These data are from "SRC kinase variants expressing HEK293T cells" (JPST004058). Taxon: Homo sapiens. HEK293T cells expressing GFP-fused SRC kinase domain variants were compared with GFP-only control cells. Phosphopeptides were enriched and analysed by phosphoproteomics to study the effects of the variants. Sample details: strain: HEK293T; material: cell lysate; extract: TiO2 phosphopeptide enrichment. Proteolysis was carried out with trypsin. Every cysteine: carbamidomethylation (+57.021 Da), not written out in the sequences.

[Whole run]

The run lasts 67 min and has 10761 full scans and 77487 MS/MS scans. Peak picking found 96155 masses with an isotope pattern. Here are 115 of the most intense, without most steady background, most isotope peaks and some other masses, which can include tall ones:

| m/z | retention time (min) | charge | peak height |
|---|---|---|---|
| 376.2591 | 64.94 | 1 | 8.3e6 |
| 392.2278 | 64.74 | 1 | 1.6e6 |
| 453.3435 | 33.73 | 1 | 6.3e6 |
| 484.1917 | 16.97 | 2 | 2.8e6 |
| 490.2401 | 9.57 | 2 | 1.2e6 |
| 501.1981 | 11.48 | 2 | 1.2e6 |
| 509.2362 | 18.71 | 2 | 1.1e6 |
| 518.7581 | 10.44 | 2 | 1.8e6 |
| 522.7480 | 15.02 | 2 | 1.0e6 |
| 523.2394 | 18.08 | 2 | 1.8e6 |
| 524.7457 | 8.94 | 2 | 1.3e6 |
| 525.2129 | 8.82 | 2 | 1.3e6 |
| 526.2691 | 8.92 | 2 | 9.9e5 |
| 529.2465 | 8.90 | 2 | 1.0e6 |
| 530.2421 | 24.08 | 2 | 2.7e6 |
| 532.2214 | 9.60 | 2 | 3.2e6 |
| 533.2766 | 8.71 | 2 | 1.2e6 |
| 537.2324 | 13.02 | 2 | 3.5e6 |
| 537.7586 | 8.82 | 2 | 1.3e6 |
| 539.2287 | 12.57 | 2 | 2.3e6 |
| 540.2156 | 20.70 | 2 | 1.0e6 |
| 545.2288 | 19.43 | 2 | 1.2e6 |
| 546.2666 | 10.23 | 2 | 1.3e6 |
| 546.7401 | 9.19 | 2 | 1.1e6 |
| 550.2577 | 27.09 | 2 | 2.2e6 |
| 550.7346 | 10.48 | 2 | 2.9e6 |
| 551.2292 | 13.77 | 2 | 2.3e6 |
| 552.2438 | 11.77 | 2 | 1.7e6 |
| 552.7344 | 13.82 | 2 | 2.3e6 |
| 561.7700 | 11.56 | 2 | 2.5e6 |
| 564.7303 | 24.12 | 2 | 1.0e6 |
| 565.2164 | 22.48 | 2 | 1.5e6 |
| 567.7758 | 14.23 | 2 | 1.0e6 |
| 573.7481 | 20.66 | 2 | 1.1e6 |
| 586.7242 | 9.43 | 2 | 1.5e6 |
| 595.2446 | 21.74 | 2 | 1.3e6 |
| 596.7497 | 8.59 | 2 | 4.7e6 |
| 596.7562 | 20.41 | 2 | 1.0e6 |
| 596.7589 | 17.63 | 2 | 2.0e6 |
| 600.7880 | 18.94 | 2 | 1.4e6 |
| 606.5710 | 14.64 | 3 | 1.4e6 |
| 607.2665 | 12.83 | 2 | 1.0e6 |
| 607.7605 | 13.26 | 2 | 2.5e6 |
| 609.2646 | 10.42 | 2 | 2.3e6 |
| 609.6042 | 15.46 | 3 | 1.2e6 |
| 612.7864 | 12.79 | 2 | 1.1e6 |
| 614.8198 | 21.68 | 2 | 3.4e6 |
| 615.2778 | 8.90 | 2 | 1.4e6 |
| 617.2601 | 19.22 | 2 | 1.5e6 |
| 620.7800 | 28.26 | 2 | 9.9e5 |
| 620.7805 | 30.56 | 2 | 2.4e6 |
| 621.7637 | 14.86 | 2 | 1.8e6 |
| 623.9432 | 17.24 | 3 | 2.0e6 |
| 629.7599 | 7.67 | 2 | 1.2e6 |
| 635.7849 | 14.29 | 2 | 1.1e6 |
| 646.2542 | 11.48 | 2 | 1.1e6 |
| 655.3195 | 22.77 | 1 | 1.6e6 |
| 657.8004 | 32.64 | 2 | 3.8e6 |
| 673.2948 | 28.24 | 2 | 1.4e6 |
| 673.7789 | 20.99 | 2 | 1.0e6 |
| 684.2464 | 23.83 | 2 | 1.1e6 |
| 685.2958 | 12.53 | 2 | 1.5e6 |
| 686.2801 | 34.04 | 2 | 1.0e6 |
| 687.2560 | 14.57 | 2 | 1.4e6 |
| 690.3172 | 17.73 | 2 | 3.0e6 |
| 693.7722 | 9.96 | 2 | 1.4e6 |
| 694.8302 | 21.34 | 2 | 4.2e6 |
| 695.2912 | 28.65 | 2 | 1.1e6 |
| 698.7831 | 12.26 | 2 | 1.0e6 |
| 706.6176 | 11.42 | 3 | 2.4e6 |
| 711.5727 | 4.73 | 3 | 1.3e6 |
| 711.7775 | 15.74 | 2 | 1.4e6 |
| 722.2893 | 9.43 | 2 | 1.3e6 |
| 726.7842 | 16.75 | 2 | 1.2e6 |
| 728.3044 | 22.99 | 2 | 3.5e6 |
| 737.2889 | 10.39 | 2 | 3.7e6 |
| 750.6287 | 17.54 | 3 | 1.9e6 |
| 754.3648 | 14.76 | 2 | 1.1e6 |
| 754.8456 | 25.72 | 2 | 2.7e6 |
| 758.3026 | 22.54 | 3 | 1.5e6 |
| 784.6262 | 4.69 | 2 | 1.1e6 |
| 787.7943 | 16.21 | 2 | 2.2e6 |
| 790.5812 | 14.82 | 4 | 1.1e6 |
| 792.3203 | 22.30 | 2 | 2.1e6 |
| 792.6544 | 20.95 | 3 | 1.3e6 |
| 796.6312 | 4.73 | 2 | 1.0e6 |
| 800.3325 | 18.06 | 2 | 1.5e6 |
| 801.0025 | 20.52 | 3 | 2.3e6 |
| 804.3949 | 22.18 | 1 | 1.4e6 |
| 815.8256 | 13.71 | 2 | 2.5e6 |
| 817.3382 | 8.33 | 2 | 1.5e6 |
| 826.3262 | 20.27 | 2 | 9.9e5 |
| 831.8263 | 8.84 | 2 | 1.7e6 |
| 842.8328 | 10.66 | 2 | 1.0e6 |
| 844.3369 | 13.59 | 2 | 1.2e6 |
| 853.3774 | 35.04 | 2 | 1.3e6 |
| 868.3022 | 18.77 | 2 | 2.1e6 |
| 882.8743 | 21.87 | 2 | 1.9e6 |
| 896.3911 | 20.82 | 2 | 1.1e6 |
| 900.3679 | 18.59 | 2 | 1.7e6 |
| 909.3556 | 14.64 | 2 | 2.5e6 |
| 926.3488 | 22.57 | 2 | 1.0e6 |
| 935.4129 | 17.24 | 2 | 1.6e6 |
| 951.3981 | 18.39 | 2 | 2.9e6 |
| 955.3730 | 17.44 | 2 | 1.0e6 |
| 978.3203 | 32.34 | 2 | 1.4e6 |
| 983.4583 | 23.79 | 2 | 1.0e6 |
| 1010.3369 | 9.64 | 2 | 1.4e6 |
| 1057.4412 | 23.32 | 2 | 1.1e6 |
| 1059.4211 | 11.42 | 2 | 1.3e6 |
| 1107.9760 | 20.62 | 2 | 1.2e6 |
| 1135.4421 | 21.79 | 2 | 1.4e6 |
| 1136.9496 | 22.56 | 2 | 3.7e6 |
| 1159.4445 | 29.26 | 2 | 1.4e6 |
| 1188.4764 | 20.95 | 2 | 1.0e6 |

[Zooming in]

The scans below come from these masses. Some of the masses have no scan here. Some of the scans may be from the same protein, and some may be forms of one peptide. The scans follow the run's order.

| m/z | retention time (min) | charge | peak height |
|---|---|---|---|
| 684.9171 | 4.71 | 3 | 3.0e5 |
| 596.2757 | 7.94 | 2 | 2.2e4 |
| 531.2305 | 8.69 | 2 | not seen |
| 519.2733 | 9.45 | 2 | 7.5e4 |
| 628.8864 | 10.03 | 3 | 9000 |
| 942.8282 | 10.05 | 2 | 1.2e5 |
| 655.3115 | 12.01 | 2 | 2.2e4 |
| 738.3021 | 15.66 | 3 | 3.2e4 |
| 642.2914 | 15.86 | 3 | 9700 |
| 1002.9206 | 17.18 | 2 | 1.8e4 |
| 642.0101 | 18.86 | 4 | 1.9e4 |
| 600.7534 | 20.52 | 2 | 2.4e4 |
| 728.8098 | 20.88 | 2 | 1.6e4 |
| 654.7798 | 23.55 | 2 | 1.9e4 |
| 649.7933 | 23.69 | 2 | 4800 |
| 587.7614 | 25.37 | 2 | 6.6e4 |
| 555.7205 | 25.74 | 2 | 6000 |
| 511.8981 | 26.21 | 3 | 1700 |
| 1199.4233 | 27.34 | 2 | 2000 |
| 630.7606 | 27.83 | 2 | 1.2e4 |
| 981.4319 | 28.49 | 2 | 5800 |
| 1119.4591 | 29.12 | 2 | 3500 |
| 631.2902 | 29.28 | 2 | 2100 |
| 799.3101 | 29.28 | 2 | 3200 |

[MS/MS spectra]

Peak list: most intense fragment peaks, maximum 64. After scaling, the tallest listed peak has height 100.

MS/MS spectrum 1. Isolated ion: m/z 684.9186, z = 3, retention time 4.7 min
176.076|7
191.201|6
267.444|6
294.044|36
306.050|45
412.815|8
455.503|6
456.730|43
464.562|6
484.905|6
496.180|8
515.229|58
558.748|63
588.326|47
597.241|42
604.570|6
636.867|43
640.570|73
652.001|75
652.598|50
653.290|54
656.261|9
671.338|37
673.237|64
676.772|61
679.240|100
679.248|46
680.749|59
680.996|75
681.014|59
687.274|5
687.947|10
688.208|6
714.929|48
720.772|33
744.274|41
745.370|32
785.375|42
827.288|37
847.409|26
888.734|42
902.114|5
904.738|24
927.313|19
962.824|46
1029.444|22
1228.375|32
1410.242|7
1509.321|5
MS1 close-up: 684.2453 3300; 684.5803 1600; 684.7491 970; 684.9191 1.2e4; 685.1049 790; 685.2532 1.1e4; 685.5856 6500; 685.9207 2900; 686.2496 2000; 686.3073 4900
Best candidate: DDSHS[Phospho]AEDSEDEKEDHK
Reliability: 25%
Competing matches: DDS[Phospho]HSAEDSEDEKEDHK (25%); DDSHSAEDS[Phospho]EDEKEDHK (5%)
Protein: Nuclear ubiquitous casein and cyclin-dependent kinase substrate 1 (NUCKS1, Q9H1E3), if the peptide is right
Peaks accounted for (best match): 785.375 -> y6, 1029.444 -> y8, 515.229 -> y8^2+, 558.748 -> y9^2+, 679.240 -> p-NH3^3+

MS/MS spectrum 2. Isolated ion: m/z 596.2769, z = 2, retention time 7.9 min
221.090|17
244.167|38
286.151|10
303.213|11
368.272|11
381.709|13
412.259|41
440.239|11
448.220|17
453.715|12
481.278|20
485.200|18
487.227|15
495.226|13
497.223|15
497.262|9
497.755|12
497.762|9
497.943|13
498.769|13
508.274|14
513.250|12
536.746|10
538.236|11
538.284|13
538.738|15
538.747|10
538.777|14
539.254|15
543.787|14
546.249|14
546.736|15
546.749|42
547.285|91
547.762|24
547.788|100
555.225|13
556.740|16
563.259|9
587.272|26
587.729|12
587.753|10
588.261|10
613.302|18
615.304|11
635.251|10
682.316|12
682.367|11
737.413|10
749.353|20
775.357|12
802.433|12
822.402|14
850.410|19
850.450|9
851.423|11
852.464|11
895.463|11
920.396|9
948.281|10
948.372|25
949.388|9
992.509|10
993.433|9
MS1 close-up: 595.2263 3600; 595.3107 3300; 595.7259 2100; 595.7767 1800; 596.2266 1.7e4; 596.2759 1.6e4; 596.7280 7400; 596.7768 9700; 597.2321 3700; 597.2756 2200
Best candidate: TPDGNKS[Phospho]PAPK
Reliability: 99%
Protein: Isoform 3 of Caldesmon (CALD1, Q05682-3) (or a close relative)
Peaks accounted for: 244.167 -> y2, 412.259 -> y4, 993.433 -> y9, 497.223 -> y9^2+, 485.200 -> b5, 613.302 -> b6, 948.372 -> b9, 481.278 -> y5-H3PO4, 895.463 -> y9-H3PO4, 992.509 -> y10-H3PO4, 536.746 -> y10-H2O^2+, 682.316 -> b7-H3PO4, 850.410 -> b9-H3PO4, 547.285 -> p-H3PO4^2+, 587.272 -> p-H2O^2+, 587.753 -> p-NH3^2+, 547.788 -> p-H3PO4^2+ iso1

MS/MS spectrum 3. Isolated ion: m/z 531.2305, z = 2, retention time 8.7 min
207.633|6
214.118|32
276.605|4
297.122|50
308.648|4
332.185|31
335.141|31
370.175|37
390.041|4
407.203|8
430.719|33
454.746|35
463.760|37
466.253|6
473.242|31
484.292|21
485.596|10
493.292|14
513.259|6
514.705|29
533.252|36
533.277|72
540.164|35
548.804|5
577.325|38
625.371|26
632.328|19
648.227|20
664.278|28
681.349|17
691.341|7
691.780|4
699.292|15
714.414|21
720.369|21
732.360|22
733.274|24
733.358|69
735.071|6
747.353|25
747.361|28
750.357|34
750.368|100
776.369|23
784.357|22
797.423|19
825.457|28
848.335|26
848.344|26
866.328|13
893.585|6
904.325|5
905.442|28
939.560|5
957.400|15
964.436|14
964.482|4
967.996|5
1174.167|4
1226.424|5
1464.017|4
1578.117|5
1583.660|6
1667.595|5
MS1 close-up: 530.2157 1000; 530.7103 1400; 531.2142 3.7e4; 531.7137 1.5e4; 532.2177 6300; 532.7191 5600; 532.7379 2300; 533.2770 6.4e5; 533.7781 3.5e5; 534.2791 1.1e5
Best candidate: NVS[Phospho]SAGHGPR
Reliability: 90%
Competing matches: NVSS[Phospho]AGHGPR (10%)
Protein: GRB2-associated-binding protein 2 (GAB2, Q9UQC2)
Peaks accounted for (best match): 466.253 -> y4, 681.349 -> y7, 848.344 -> y8, 214.118 -> b2, 733.274 -> b7, 750.368 -> y8-H3PO4, 370.175 -> b4-H3PO4

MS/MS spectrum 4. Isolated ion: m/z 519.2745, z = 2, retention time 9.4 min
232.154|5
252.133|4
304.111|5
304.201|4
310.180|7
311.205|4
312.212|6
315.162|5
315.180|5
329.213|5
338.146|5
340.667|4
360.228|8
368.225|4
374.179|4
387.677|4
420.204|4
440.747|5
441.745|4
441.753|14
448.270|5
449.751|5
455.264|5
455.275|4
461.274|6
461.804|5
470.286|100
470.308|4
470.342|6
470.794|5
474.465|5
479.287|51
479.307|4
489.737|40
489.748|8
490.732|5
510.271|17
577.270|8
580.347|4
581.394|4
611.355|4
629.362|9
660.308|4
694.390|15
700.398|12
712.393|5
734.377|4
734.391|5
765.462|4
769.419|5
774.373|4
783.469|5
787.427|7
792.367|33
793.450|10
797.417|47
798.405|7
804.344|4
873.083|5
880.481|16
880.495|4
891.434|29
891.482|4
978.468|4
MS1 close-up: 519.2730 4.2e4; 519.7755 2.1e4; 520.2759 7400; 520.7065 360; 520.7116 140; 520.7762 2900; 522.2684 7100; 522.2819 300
Best candidate: none found

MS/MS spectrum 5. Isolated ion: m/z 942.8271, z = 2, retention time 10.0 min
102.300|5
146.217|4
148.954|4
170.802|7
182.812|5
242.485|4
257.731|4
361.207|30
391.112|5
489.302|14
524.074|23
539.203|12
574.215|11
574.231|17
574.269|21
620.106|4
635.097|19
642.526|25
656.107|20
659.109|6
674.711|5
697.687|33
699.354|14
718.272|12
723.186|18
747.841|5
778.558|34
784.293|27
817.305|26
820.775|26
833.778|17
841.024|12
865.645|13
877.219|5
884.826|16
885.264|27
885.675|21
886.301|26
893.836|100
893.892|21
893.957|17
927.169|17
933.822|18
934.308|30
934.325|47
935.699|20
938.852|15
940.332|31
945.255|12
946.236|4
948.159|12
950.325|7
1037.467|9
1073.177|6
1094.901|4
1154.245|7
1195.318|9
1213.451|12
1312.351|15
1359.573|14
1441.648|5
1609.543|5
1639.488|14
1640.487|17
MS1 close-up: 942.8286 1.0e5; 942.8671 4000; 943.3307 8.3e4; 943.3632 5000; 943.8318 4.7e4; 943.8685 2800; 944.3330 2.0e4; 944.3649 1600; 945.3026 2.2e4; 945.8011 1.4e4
Best candidate: NSQEDS[Phospho]EDS[Phospho]EDKDVK
Reliability: 90%
Protein: Nuclear ubiquitous casein and cyclin-dependent kinase substrate 1 (NUCKS1, Q9H1E3)
Peaks accounted for: 361.207 -> y3, 489.302 -> y4, 574.215 -> b5, 1639.488 -> b13, 1213.451 -> y10-H3PO4, 833.778 -> y13-NH3^2+, 723.186 -> b6-H2O, 820.775 -> b14-H3PO4^2+, 893.836 -> p-H3PO4^2+, 933.822 -> p-H2O^2+, 934.308 -> p-NH3^2+, 1640.487 -> b13 iso1

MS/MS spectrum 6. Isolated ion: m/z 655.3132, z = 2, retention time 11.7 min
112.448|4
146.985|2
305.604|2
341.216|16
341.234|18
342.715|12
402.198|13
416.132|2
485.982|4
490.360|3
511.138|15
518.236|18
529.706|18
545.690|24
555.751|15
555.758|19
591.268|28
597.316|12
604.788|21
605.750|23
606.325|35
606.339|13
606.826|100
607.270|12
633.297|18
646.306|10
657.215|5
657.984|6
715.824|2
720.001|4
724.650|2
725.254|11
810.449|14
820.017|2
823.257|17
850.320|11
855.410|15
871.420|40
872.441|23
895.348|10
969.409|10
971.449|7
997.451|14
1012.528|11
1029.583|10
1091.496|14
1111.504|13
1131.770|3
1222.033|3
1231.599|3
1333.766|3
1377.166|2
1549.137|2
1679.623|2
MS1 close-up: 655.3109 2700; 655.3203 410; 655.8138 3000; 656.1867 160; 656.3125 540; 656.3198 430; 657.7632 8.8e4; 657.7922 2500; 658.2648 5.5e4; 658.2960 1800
Best candidate: TVNSTRET[Phospho]PPK
Reliability: 80%
Protein: Heterochromatin protein 1-binding protein 3 (HP1BP3, Q5SSJ5), if the peptide is right
Peaks accounted for: 341.216 -> y3, 604.788 -> y10^2+, 402.198 -> b4, 969.409 -> b8, 810.449 -> y7-H3PO4, 1091.496 -> y9-H2O, 871.420 -> b8-H3PO4, 606.325 -> p-H3PO4^2+, 646.306 -> p-H2O^2+

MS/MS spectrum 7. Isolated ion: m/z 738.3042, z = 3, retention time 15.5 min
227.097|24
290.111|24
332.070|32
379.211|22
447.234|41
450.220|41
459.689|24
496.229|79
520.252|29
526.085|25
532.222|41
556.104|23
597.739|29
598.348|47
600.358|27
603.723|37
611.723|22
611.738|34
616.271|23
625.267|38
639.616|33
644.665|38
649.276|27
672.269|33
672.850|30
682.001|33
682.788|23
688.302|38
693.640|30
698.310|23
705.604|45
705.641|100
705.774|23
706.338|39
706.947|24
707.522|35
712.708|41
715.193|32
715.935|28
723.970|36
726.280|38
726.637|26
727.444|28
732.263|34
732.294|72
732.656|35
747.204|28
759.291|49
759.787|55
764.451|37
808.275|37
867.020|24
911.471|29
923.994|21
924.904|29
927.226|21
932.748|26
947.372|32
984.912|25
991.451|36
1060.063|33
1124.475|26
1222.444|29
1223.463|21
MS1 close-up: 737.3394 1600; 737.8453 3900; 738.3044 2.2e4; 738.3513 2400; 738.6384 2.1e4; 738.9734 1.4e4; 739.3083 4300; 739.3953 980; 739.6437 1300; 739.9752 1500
Best candidate: T[Phospho]PSPKEEDEEPES[Phospho]PPEKK
Reliability: 70%
Competing matches: TPS[Phospho]PKEEDEEPES[Phospho]PPEKK (20%)
Protein: Nuclear ubiquitous casein and cyclin-dependent kinase substrate 1 (NUCKS1, Q9H1E3)
Peaks accounted for (best match): 598.348 -> y5, 991.451 -> y8, 496.229 -> y8^2+, 625.267 -> y10^2+, 682.788 -> y11^2+, 1222.444 -> b10, 611.723 -> b10^2+, 808.275 -> b13^2+, 447.234 -> y8-H3PO4^2+, 616.271 -> y10-H2O^2+, 698.310 -> y12-H3PO4^2+, 1124.475 -> b10-H3PO4, 759.291 -> b13-H3PO4^2+, 984.912 -> b17-H3PO4^2+, 705.641 -> p-H3PO4^3+, 732.294 -> p-H2O^3+, 759.787 -> b13-H3PO4^2+ iso1

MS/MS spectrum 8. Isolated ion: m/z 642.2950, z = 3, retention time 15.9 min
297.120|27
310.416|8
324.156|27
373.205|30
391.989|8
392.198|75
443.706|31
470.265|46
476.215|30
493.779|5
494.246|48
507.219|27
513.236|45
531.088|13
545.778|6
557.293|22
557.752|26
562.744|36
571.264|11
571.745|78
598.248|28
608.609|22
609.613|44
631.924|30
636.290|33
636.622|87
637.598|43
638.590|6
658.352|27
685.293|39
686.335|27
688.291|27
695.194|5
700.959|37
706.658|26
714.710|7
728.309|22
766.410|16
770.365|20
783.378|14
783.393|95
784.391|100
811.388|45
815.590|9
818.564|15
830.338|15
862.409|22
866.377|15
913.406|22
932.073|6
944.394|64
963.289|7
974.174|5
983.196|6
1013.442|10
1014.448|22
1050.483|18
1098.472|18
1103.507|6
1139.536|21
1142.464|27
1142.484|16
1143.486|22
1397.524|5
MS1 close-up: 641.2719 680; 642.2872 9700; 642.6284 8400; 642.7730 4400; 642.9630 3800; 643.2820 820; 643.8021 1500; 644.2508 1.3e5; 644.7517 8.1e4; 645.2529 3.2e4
Best candidate: TPSPKEEDEEPESPPEK
Reliability: 90%
Protein: Nuclear ubiquitous casein and cyclin-dependent kinase substrate 1 (NUCKS1, Q9H1E3)
Peaks accounted for: 373.205 -> y3, 470.265 -> y4, 557.293 -> y5, 686.335 -> y6, 783.393 -> y7, 392.198 -> y7^2+, 608.609 -> y16^3+, 1013.442 -> b9, 507.219 -> b9^2+, 1142.484 -> b10, 571.745 -> b10^2+, 728.309 -> b13^2+, 562.744 -> b10-H2O^2+, 636.290 -> p-H2O^3+, 636.622 -> p-NH3^3+, 324.156 -> PPE internal, 1143.486 -> b10 iso1

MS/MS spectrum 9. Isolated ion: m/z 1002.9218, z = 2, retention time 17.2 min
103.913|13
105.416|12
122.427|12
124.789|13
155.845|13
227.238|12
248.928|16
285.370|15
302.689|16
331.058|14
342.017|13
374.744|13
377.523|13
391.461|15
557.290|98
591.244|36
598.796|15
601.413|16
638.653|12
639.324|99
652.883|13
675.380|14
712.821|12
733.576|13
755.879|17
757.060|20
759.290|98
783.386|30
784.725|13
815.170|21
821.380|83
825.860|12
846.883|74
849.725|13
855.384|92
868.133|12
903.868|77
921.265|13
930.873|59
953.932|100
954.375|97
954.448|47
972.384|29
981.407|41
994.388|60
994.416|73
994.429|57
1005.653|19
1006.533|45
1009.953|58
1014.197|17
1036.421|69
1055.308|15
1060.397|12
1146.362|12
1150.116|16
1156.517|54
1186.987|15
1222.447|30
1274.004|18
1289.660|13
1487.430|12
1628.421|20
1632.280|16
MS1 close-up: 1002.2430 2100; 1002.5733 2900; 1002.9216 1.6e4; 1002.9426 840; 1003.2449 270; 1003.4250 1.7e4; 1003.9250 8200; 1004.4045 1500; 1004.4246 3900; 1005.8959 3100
Relative to scan 8, the neutral mass is about 79.97 Da heavier. Recurring here: that scan's y5 and y7. Moved by the same mass: that scan's b10 to 1222.447.
Best candidate: T[Phospho]PSPKEEDEEPESPPEK
Reliability: 70%
Competing matches: TPS[Phospho]PKEEDEEPESPPEK (20%)
Protein: Nuclear ubiquitous casein and cyclin-dependent kinase substrate 1 (NUCKS1, Q9H1E3)
Peaks accounted for (best match): 557.290 -> y5, 783.386 -> y7, 1222.447 -> b10, 759.290 -> b13-H2O^2+, 953.932 -> p-H3PO4^2+

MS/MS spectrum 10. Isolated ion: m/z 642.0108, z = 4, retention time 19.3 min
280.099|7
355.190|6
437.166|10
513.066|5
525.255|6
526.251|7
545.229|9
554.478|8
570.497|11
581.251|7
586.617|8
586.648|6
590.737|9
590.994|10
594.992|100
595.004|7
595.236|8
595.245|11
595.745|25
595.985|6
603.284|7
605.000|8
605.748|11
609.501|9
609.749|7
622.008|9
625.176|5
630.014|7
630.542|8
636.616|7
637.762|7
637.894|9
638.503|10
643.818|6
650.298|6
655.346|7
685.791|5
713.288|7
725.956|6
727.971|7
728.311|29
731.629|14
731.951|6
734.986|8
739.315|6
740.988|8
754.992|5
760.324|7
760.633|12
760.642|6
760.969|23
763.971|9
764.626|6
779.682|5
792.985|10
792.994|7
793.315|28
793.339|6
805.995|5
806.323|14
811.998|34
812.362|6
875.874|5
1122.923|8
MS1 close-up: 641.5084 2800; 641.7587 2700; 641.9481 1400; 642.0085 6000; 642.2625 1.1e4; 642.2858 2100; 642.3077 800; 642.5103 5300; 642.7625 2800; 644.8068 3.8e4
Best candidate: no peptide assigned

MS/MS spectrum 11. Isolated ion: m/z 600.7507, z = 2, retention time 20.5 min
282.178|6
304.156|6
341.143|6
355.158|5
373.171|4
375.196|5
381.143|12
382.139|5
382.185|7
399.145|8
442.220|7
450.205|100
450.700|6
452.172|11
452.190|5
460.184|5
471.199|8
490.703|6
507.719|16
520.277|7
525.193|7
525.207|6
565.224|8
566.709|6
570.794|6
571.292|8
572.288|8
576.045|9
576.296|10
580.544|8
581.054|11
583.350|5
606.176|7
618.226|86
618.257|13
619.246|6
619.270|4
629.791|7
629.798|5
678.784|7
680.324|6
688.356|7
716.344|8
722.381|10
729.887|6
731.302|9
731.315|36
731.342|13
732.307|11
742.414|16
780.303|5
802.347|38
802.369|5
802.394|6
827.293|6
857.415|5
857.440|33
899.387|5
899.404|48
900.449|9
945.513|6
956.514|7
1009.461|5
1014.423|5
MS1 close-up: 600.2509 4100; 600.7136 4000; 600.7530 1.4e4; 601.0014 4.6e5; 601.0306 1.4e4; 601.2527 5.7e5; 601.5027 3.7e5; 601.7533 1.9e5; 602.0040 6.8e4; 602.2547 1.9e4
Best candidate: EGDPAIY[Phospho]AER
Reliability: 99%
Protein: Testin (TES, Q9UGI8)
Peaks accounted for: 304.156 -> y2, 375.196 -> y3, 618.226 -> y4, 731.315 -> y5, 802.347 -> y6, 899.404 -> y7, 450.205 -> y7^2+, 1014.423 -> y8, 507.719 -> y8^2+, 399.145 -> b4, 381.143 -> b4-H2O, 452.172 -> b5-H2O, 282.178 -> PAI internal, 341.143 -> GDPA internal, 525.207 -> PAIY[Phospho] internal

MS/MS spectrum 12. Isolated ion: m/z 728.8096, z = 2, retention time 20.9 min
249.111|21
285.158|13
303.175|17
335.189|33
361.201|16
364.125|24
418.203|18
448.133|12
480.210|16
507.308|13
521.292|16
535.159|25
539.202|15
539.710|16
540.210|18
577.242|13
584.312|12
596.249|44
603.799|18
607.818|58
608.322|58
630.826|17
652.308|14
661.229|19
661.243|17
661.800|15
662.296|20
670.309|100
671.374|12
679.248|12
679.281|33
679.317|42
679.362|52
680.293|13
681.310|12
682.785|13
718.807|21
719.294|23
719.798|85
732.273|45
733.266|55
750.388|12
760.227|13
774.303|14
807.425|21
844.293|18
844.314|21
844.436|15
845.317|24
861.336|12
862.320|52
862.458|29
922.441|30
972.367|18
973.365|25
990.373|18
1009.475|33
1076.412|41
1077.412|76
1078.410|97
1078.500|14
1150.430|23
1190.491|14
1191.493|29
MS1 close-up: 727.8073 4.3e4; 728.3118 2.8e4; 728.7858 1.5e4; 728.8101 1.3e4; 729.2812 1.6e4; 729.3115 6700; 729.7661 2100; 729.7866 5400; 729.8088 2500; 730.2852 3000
Best candidate: GFY[Phospho]SN[Deamidated]GAASSVSTK
Reliability: 90%
Protein: Replication factor C subunit 1 (RFC1, P35251)
Peaks accounted for: 335.189 -> y3, 521.292 -> y5, 608.322 -> y6, 679.362 -> y7, 750.388 -> y8, 807.425 -> y9, 922.441 -> y10, 1009.475 -> y11, 448.133 -> b3, 535.159 -> b4, 760.227 -> b7-H2O, 719.798 -> p-H2O^2+

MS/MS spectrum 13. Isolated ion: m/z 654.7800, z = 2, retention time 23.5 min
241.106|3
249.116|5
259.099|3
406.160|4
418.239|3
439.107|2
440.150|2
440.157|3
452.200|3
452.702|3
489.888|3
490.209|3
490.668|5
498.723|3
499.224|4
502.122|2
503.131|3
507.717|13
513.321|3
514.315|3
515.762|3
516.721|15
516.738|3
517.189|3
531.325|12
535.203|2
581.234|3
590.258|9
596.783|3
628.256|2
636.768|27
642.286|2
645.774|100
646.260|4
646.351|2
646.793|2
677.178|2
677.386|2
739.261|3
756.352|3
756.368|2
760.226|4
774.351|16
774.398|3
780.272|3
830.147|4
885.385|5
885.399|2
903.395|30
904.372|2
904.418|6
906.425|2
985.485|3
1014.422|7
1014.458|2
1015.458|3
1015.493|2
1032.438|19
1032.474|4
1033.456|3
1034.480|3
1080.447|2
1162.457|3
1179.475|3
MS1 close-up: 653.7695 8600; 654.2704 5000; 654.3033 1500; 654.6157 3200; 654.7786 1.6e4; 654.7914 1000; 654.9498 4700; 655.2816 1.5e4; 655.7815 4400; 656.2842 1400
Best candidate: EFEEY[Phospho]IRDK
Reliability: 99%
Protein: Transcription elongation regulator 1 (TCERG1, O14776)
Peaks accounted for: 418.239 -> y3, 531.325 -> y4, 774.351 -> y5, 903.395 -> y6, 452.200 -> y6^2+, 1032.438 -> y7, 516.721 -> y7^2+, 590.258 -> y8^2+, 406.160 -> b3, 535.203 -> b4, 1162.457 -> b8, 756.352 -> y5-H2O, 885.385 -> y6-H2O, 1014.422 -> y7-H2O, 507.717 -> y7-H2O^2+, 517.189 -> b4-H2O, 760.226 -> b5-H2O, 645.774 -> p-H2O^2+, 646.260 -> p-NH3^2+, 502.122 -> EEY[Phospho] internal, 452.702 -> y6^2+ iso1

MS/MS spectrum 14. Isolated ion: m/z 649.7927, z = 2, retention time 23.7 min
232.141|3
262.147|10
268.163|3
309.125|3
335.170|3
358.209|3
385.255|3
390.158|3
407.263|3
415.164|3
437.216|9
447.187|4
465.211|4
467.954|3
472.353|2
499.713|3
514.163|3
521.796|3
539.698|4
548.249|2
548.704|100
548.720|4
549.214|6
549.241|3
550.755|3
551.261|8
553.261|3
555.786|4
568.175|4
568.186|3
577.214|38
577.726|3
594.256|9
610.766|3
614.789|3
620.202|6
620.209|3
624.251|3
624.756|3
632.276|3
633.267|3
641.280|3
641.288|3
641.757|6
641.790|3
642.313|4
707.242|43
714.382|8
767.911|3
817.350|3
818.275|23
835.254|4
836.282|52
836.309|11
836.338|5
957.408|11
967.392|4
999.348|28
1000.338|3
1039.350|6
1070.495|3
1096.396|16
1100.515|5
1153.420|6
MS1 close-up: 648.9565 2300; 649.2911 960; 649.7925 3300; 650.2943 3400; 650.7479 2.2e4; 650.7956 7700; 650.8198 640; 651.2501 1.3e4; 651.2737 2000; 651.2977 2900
Best candidate: NNIY[Phospho]ELNPNK
Reliability: 90%
Protein: Bromodomain and WD repeat-containing protein 1 (BRWD1, Q9NSI6)
Peaks accounted for: 358.209 -> y3, 714.382 -> y6, 957.408 -> y7, 1070.495 -> y8, 568.175 -> b4-NH3, 641.280 -> p-NH3^2+

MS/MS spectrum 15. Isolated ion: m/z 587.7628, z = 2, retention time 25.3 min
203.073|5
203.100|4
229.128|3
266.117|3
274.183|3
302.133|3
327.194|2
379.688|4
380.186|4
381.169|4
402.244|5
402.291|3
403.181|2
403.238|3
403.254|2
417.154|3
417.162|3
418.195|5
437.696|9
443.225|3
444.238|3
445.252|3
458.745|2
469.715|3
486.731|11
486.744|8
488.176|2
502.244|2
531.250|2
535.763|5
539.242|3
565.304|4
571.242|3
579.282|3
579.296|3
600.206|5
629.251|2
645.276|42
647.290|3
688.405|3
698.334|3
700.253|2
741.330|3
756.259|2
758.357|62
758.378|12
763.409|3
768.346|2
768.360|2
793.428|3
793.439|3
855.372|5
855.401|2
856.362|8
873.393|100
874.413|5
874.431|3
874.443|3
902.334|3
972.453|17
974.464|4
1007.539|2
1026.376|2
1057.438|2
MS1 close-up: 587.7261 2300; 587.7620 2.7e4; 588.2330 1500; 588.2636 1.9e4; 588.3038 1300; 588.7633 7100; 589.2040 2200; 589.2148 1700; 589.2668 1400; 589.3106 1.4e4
Best candidate: SDVDLY[Phospho]QVR
Reliability: 99%
Protein: 26S proteasome non-ATPase regulatory subunit 9 (PSMD9, O00233)
Peaks accounted for: 274.183 -> y2, 402.244 -> y3, 645.276 -> y4, 758.357 -> y5, 379.688 -> y5^2+, 873.393 -> y6, 972.453 -> y7, 486.731 -> y7^2+, 302.133 -> b3, 417.162 -> b4, 741.330 -> y5-NH3, 855.372 -> y6-H2O, 856.362 -> y6-NH3, 600.206 -> DLY[Phospho]Q internal

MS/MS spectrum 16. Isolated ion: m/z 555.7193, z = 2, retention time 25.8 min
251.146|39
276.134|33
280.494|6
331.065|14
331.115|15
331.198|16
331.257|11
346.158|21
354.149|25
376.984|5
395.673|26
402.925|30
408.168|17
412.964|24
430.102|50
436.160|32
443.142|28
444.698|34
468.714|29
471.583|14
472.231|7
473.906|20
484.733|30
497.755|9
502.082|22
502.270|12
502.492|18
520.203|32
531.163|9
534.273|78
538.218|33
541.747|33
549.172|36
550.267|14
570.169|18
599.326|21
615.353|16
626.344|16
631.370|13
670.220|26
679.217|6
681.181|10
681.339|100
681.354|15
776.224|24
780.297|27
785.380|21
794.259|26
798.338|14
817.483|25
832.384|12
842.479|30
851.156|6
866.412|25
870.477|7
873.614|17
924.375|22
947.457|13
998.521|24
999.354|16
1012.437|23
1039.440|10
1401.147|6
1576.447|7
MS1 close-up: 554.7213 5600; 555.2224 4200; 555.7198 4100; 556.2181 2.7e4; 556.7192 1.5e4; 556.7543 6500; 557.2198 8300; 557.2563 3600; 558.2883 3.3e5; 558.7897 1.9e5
Best candidate: ADY[Phospho]FGACVK
Reliability: 75%
Protein: LIM domain-containing protein 1 (LIMD1, Q9UGP4), if the peptide is right
Peaks accounted for: 534.273 -> y5, 681.339 -> y6, 924.375 -> y7, 520.203 -> y8^2+, 430.102 -> b3

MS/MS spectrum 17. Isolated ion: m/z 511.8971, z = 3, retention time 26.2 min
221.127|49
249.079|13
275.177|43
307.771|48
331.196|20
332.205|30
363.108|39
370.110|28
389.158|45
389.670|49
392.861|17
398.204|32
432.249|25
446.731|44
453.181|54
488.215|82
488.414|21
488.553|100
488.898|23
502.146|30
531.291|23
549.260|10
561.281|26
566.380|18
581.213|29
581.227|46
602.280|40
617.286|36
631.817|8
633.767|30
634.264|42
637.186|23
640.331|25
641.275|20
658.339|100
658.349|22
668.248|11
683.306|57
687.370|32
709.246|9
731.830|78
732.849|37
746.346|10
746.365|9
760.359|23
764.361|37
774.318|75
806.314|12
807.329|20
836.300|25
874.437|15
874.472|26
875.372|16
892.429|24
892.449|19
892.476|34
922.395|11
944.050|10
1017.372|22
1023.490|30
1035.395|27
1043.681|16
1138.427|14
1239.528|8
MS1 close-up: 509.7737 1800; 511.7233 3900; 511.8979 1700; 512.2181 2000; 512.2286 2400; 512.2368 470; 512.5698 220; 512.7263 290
Best candidate: APVY[Phospho]MPHPETPSK
Reliability: 99%
Protein: Calmodulin-regulated spectrin-associated protein 3 (CAMSAP3, Q9P1Y5)
Peaks accounted for: 331.196 -> y3, 432.249 -> y4, 561.281 -> y5, 658.339 -> y6, 398.204 -> y7^2+, 892.449 -> y8, 446.731 -> y8^2+, 1023.490 -> y9, 633.767 -> y10^2+, 683.306 -> y11^2+, 731.830 -> y12^2+, 640.331 -> y6-H2O, 874.437 -> y8-H2O, 668.248 -> PVY[Phospho]MP internal, 634.264 -> y10^2+ iso1

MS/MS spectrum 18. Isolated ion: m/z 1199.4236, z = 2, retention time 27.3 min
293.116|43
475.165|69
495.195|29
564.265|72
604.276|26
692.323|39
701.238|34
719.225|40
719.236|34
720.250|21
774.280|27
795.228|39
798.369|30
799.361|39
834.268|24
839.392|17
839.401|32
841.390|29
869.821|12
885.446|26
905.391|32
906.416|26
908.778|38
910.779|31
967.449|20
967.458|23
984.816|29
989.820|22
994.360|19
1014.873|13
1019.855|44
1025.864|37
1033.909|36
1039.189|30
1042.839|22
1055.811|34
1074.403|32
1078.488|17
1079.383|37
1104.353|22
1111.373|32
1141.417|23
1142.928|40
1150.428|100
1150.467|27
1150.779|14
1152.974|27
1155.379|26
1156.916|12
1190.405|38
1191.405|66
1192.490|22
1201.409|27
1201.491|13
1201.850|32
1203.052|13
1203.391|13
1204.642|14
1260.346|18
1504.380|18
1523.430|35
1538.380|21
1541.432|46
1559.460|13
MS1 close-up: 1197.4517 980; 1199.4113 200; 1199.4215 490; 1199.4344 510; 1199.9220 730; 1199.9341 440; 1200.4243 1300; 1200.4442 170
Best candidate: VVDYSQFQES[Phospho]DDADEDY[Phospho]GR
Reliability: 90%
Protein: Nuclear ubiquitous casein and cyclin-dependent kinase substrate 1 (NUCKS1, Q9H1E3)
Peaks accounted for: 475.165 -> y3, 719.236 -> y5, 834.268 -> y6, 1559.460 -> y12, 1042.839 -> y16^2+, 564.265 -> b5, 692.323 -> b6, 839.392 -> b7, 967.449 -> b8, 1541.432 -> y12-H2O, 908.778 -> y14-H2O^2+, 1078.488 -> b9-H2O, 1150.428 -> p-H3PO4^2+, 1190.405 -> p-H2O^2+

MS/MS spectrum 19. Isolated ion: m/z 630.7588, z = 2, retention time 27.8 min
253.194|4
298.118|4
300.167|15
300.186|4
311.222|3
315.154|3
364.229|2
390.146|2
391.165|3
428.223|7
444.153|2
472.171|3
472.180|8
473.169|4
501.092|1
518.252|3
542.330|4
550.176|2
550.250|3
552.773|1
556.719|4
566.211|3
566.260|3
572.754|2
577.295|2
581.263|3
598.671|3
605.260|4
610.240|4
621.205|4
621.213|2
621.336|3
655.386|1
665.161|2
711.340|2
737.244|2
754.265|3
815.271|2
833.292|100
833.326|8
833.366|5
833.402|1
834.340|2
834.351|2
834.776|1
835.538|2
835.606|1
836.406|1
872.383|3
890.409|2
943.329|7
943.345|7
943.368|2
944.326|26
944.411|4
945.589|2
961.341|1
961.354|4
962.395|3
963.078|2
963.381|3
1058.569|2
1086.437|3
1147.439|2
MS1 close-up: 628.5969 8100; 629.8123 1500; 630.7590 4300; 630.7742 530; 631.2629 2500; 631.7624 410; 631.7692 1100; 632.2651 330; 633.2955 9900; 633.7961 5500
Best candidate: LWQPDACY[Phospho]K
Reliability: 99%
Protein: Anillin (ANLN, Q9NQW6)
Peaks accounted for: 390.146 -> y2, 550.176 -> y3, 621.213 -> y4, 833.292 -> y6, 961.354 -> y7, 1147.439 -> y8, 300.167 -> b2, 428.223 -> b3, 711.340 -> b6, 815.271 -> y6-H2O, 943.345 -> y7-H2O, 944.326 -> y7-NH3, 472.171 -> y7-H2O^2+, 444.153 -> PDAC internal

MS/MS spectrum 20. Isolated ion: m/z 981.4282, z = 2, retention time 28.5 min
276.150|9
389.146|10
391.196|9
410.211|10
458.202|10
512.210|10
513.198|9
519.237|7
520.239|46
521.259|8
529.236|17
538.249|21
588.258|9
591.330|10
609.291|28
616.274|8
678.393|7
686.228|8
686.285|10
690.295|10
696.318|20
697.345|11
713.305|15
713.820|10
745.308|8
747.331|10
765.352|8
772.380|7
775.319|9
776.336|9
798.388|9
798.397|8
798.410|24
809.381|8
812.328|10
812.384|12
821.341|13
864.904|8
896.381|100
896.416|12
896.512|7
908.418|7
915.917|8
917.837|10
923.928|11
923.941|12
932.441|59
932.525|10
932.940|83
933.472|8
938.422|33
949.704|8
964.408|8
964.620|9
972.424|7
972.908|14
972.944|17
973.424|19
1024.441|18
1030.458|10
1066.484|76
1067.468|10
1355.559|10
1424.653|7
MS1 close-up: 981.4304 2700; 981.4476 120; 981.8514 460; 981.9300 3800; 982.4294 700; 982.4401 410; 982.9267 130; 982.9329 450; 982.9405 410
Best candidate: [Gln->pyro-Glu]-QPLSEASNQQPLS[Phospho]GGEEK
Reliability: 90%
Protein: Anillin (ANLN, Q9NQW6)
Peaks accounted for: 276.150 -> y2, 519.237 -> y5, 686.228 -> y6, 896.381 -> y8, 1024.441 -> y9, 538.249 -> b5, 609.291 -> b6, 696.318 -> b7, 938.422 -> b9, 1066.484 -> b10, 588.258 -> y6-H3PO4, 798.397 -> y8-H3PO4, 812.328 -> y15-NH3^2+, 391.196 -> b4-H2O, 520.239 -> b5-H2O, 932.441 -> p-H3PO4^2+, 972.424 -> p-H2O^2+, 972.908 -> p-NH3^2+, 458.202 -> SNQQ internal, 932.940 -> p-H3PO4^2+ iso1

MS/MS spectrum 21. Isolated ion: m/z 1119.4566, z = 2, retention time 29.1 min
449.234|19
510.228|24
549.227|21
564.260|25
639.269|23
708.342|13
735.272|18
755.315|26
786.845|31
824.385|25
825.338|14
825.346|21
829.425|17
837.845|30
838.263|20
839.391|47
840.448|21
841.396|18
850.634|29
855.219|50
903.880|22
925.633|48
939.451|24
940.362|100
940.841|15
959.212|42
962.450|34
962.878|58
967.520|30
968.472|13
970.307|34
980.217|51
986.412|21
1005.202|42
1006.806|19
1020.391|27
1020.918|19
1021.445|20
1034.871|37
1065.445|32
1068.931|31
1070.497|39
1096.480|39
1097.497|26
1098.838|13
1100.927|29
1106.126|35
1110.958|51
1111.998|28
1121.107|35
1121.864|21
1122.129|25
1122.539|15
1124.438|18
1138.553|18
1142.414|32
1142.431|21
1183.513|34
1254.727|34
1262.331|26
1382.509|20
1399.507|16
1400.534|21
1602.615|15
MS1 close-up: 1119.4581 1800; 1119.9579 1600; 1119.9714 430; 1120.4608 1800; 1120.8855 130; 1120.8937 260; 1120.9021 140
Against scan 18, the neutral mass is about 159.93 Da lighter. Shared peaks include that scan's b5 and b7. Shifted by that mass, divided by the ion's charge: that scan's y12 to 1399.507, y16^2+ to 962.878.
Best candidate: VVDYSQFQESDDADEDYGR
Reliability: 99%
Protein: Nuclear ubiquitous casein and cyclin-dependent kinase substrate 1 (NUCKS1, Q9H1E3)
Peaks accounted for: 510.228 -> y4, 639.269 -> y5, 825.338 -> y7, 940.362 -> y8, 1142.431 -> y10, 1399.507 -> y12, 837.845 -> y14^2+, 962.878 -> y16^2+, 1020.391 -> y17^2+, 564.260 -> b5, 839.391 -> b7, 1096.480 -> b9, 1183.513 -> b10, 1382.509 -> y12-NH3, 1110.958 -> p-NH3^2+

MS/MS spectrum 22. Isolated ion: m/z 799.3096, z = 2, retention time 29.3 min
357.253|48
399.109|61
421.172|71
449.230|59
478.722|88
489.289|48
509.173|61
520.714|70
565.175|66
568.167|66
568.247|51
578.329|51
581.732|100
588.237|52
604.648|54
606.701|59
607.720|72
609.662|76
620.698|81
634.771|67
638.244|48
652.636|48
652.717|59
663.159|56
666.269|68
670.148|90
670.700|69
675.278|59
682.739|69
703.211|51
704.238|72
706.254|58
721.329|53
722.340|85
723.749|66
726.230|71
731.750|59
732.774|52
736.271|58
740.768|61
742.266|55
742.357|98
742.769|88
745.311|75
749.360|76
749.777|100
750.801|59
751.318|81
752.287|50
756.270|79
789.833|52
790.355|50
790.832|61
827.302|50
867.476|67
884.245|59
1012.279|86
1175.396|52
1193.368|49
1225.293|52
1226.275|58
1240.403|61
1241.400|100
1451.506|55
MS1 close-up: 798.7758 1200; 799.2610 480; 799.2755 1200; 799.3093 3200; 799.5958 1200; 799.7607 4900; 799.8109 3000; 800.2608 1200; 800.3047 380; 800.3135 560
Best candidate: PYT[Phospho]CEECGNIFK
Reliability: 20%
Competing matches: PY[Phospho]TCEECGNIFK (20%)
Protein: Zinc finger protein 195 (ZNF195, O14628), if the peptide is right
Peaks accounted for (best match): 578.329 -> y5, 1451.506 -> b11, 721.329 -> y6-NH3, 742.266 -> y11-NH3^2+, 742.769 -> y11-NH3^2+ iso1

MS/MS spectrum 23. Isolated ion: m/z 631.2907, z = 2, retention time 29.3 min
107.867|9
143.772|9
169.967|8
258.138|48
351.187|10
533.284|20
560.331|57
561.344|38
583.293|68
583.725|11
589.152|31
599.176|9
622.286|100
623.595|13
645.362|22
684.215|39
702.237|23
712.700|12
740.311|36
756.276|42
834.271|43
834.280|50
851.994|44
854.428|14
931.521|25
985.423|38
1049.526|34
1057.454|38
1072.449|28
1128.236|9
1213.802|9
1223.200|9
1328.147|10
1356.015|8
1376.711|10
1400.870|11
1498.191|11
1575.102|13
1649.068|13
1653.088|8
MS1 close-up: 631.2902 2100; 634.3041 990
Best candidate: SY[Phospho]EELVLSNK
Reliability: 80%
Competing matches: S[Phospho]YEELVLSNK (5%)
Protein: Bromodomain and WD repeat-containing protein 1 (BRWD1, Q9NSI6)
Peaks accounted for (best match): 560.331 -> y5, 931.521 -> y8, 589.152 -> b4, 702.237 -> b5, 684.215 -> b5-H2O, 622.286 -> p-H2O^2+

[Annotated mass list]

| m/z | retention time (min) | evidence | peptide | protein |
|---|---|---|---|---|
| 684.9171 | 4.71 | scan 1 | DDSHS[Phospho]AEDSEDEKEDHK (only a guess) | NUCKS1, if the peptide is right |
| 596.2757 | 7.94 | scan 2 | TPDGNKS[Phospho]PAPK | CALD1 (or a close relative) |
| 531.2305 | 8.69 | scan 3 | NVS[Phospho]SAGHGPR (site uncertain) | GAB2 |
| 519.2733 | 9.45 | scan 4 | no label | - |
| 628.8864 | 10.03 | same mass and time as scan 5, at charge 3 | NSQEDS[Phospho]EDS[Phospho]EDKDVK | NUCKS1 |
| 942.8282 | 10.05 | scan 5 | NSQEDS[Phospho]EDS[Phospho]EDKDVK | NUCKS1 |
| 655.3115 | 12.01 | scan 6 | TVNSTRET[Phospho]PPK (uncertain) | HP1BP3, if the peptide is right |
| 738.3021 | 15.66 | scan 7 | T[Phospho]PSPKEEDEEPES[Phospho]PPEKK (site uncertain) | NUCKS1 |
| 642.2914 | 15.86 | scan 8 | TPSPKEEDEEPESPPEK | NUCKS1 |
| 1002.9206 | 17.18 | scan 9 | T[Phospho]PSPKEEDEEPESPPEK (site uncertain) | NUCKS1 |
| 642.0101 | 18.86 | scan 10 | no label | - |
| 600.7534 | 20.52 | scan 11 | EGDPAIY[Phospho]AER | TES |
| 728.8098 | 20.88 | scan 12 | GFY[Phospho]SN[Deamidated]GAASSVSTK | RFC1 |
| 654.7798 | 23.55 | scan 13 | EFEEY[Phospho]IRDK | TCERG1 |
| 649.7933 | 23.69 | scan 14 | NNIY[Phospho]ELNPNK | BRWD1 |
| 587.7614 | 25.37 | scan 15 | SDVDLY[Phospho]QVR | PSMD9 |
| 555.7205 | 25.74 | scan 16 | ADY[Phospho]FGACVK (uncertain) | LIMD1, if the peptide is right |
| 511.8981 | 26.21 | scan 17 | APVY[Phospho]MPHPETPSK | CAMSAP3 |
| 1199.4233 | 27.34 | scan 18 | VVDYSQFQES[Phospho]DDADEDY[Phospho]GR | NUCKS1 |
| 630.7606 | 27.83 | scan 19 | LWQPDACY[Phospho]K | ANLN |
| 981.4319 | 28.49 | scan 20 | [Gln->pyro-Glu]-QPLSEASNQQPLS[Phospho]GGEEK | ANLN |
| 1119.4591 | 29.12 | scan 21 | VVDYSQFQESDDADEDYGR | NUCKS1 |
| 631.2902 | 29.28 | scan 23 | SY[Phospho]EELVLSNK (site uncertain) | BRWD1 |
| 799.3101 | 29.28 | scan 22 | PYT[Phospho]CEECGNIFK (only a guess) | ZNF195, if the peptide is right |

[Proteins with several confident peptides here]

- Scans 5, 7, 8, 9, 18 and 21: 4 peptides of Nuclear ubiquitous casein and cyclin-dependent kinase substrate 1 (NUCKS1, Q9H1E3). These scans cover residues 10-28, 53-67 and 202-219 of its 243 residues. Scan 1 may belong here too.
- Scans 14 and 23: 2 peptides of Bromodomain and WD repeat-containing protein 1 (BRWD1, Q9NSI6). These scans cover residues 62-71 and 982-991 of its 2320 residues.
- Scans 19 and 20: 2 peptides of Anillin (ANLN, Q9NQW6). These scans cover residues 42-59 and 1111-1119 of its 1124 residues.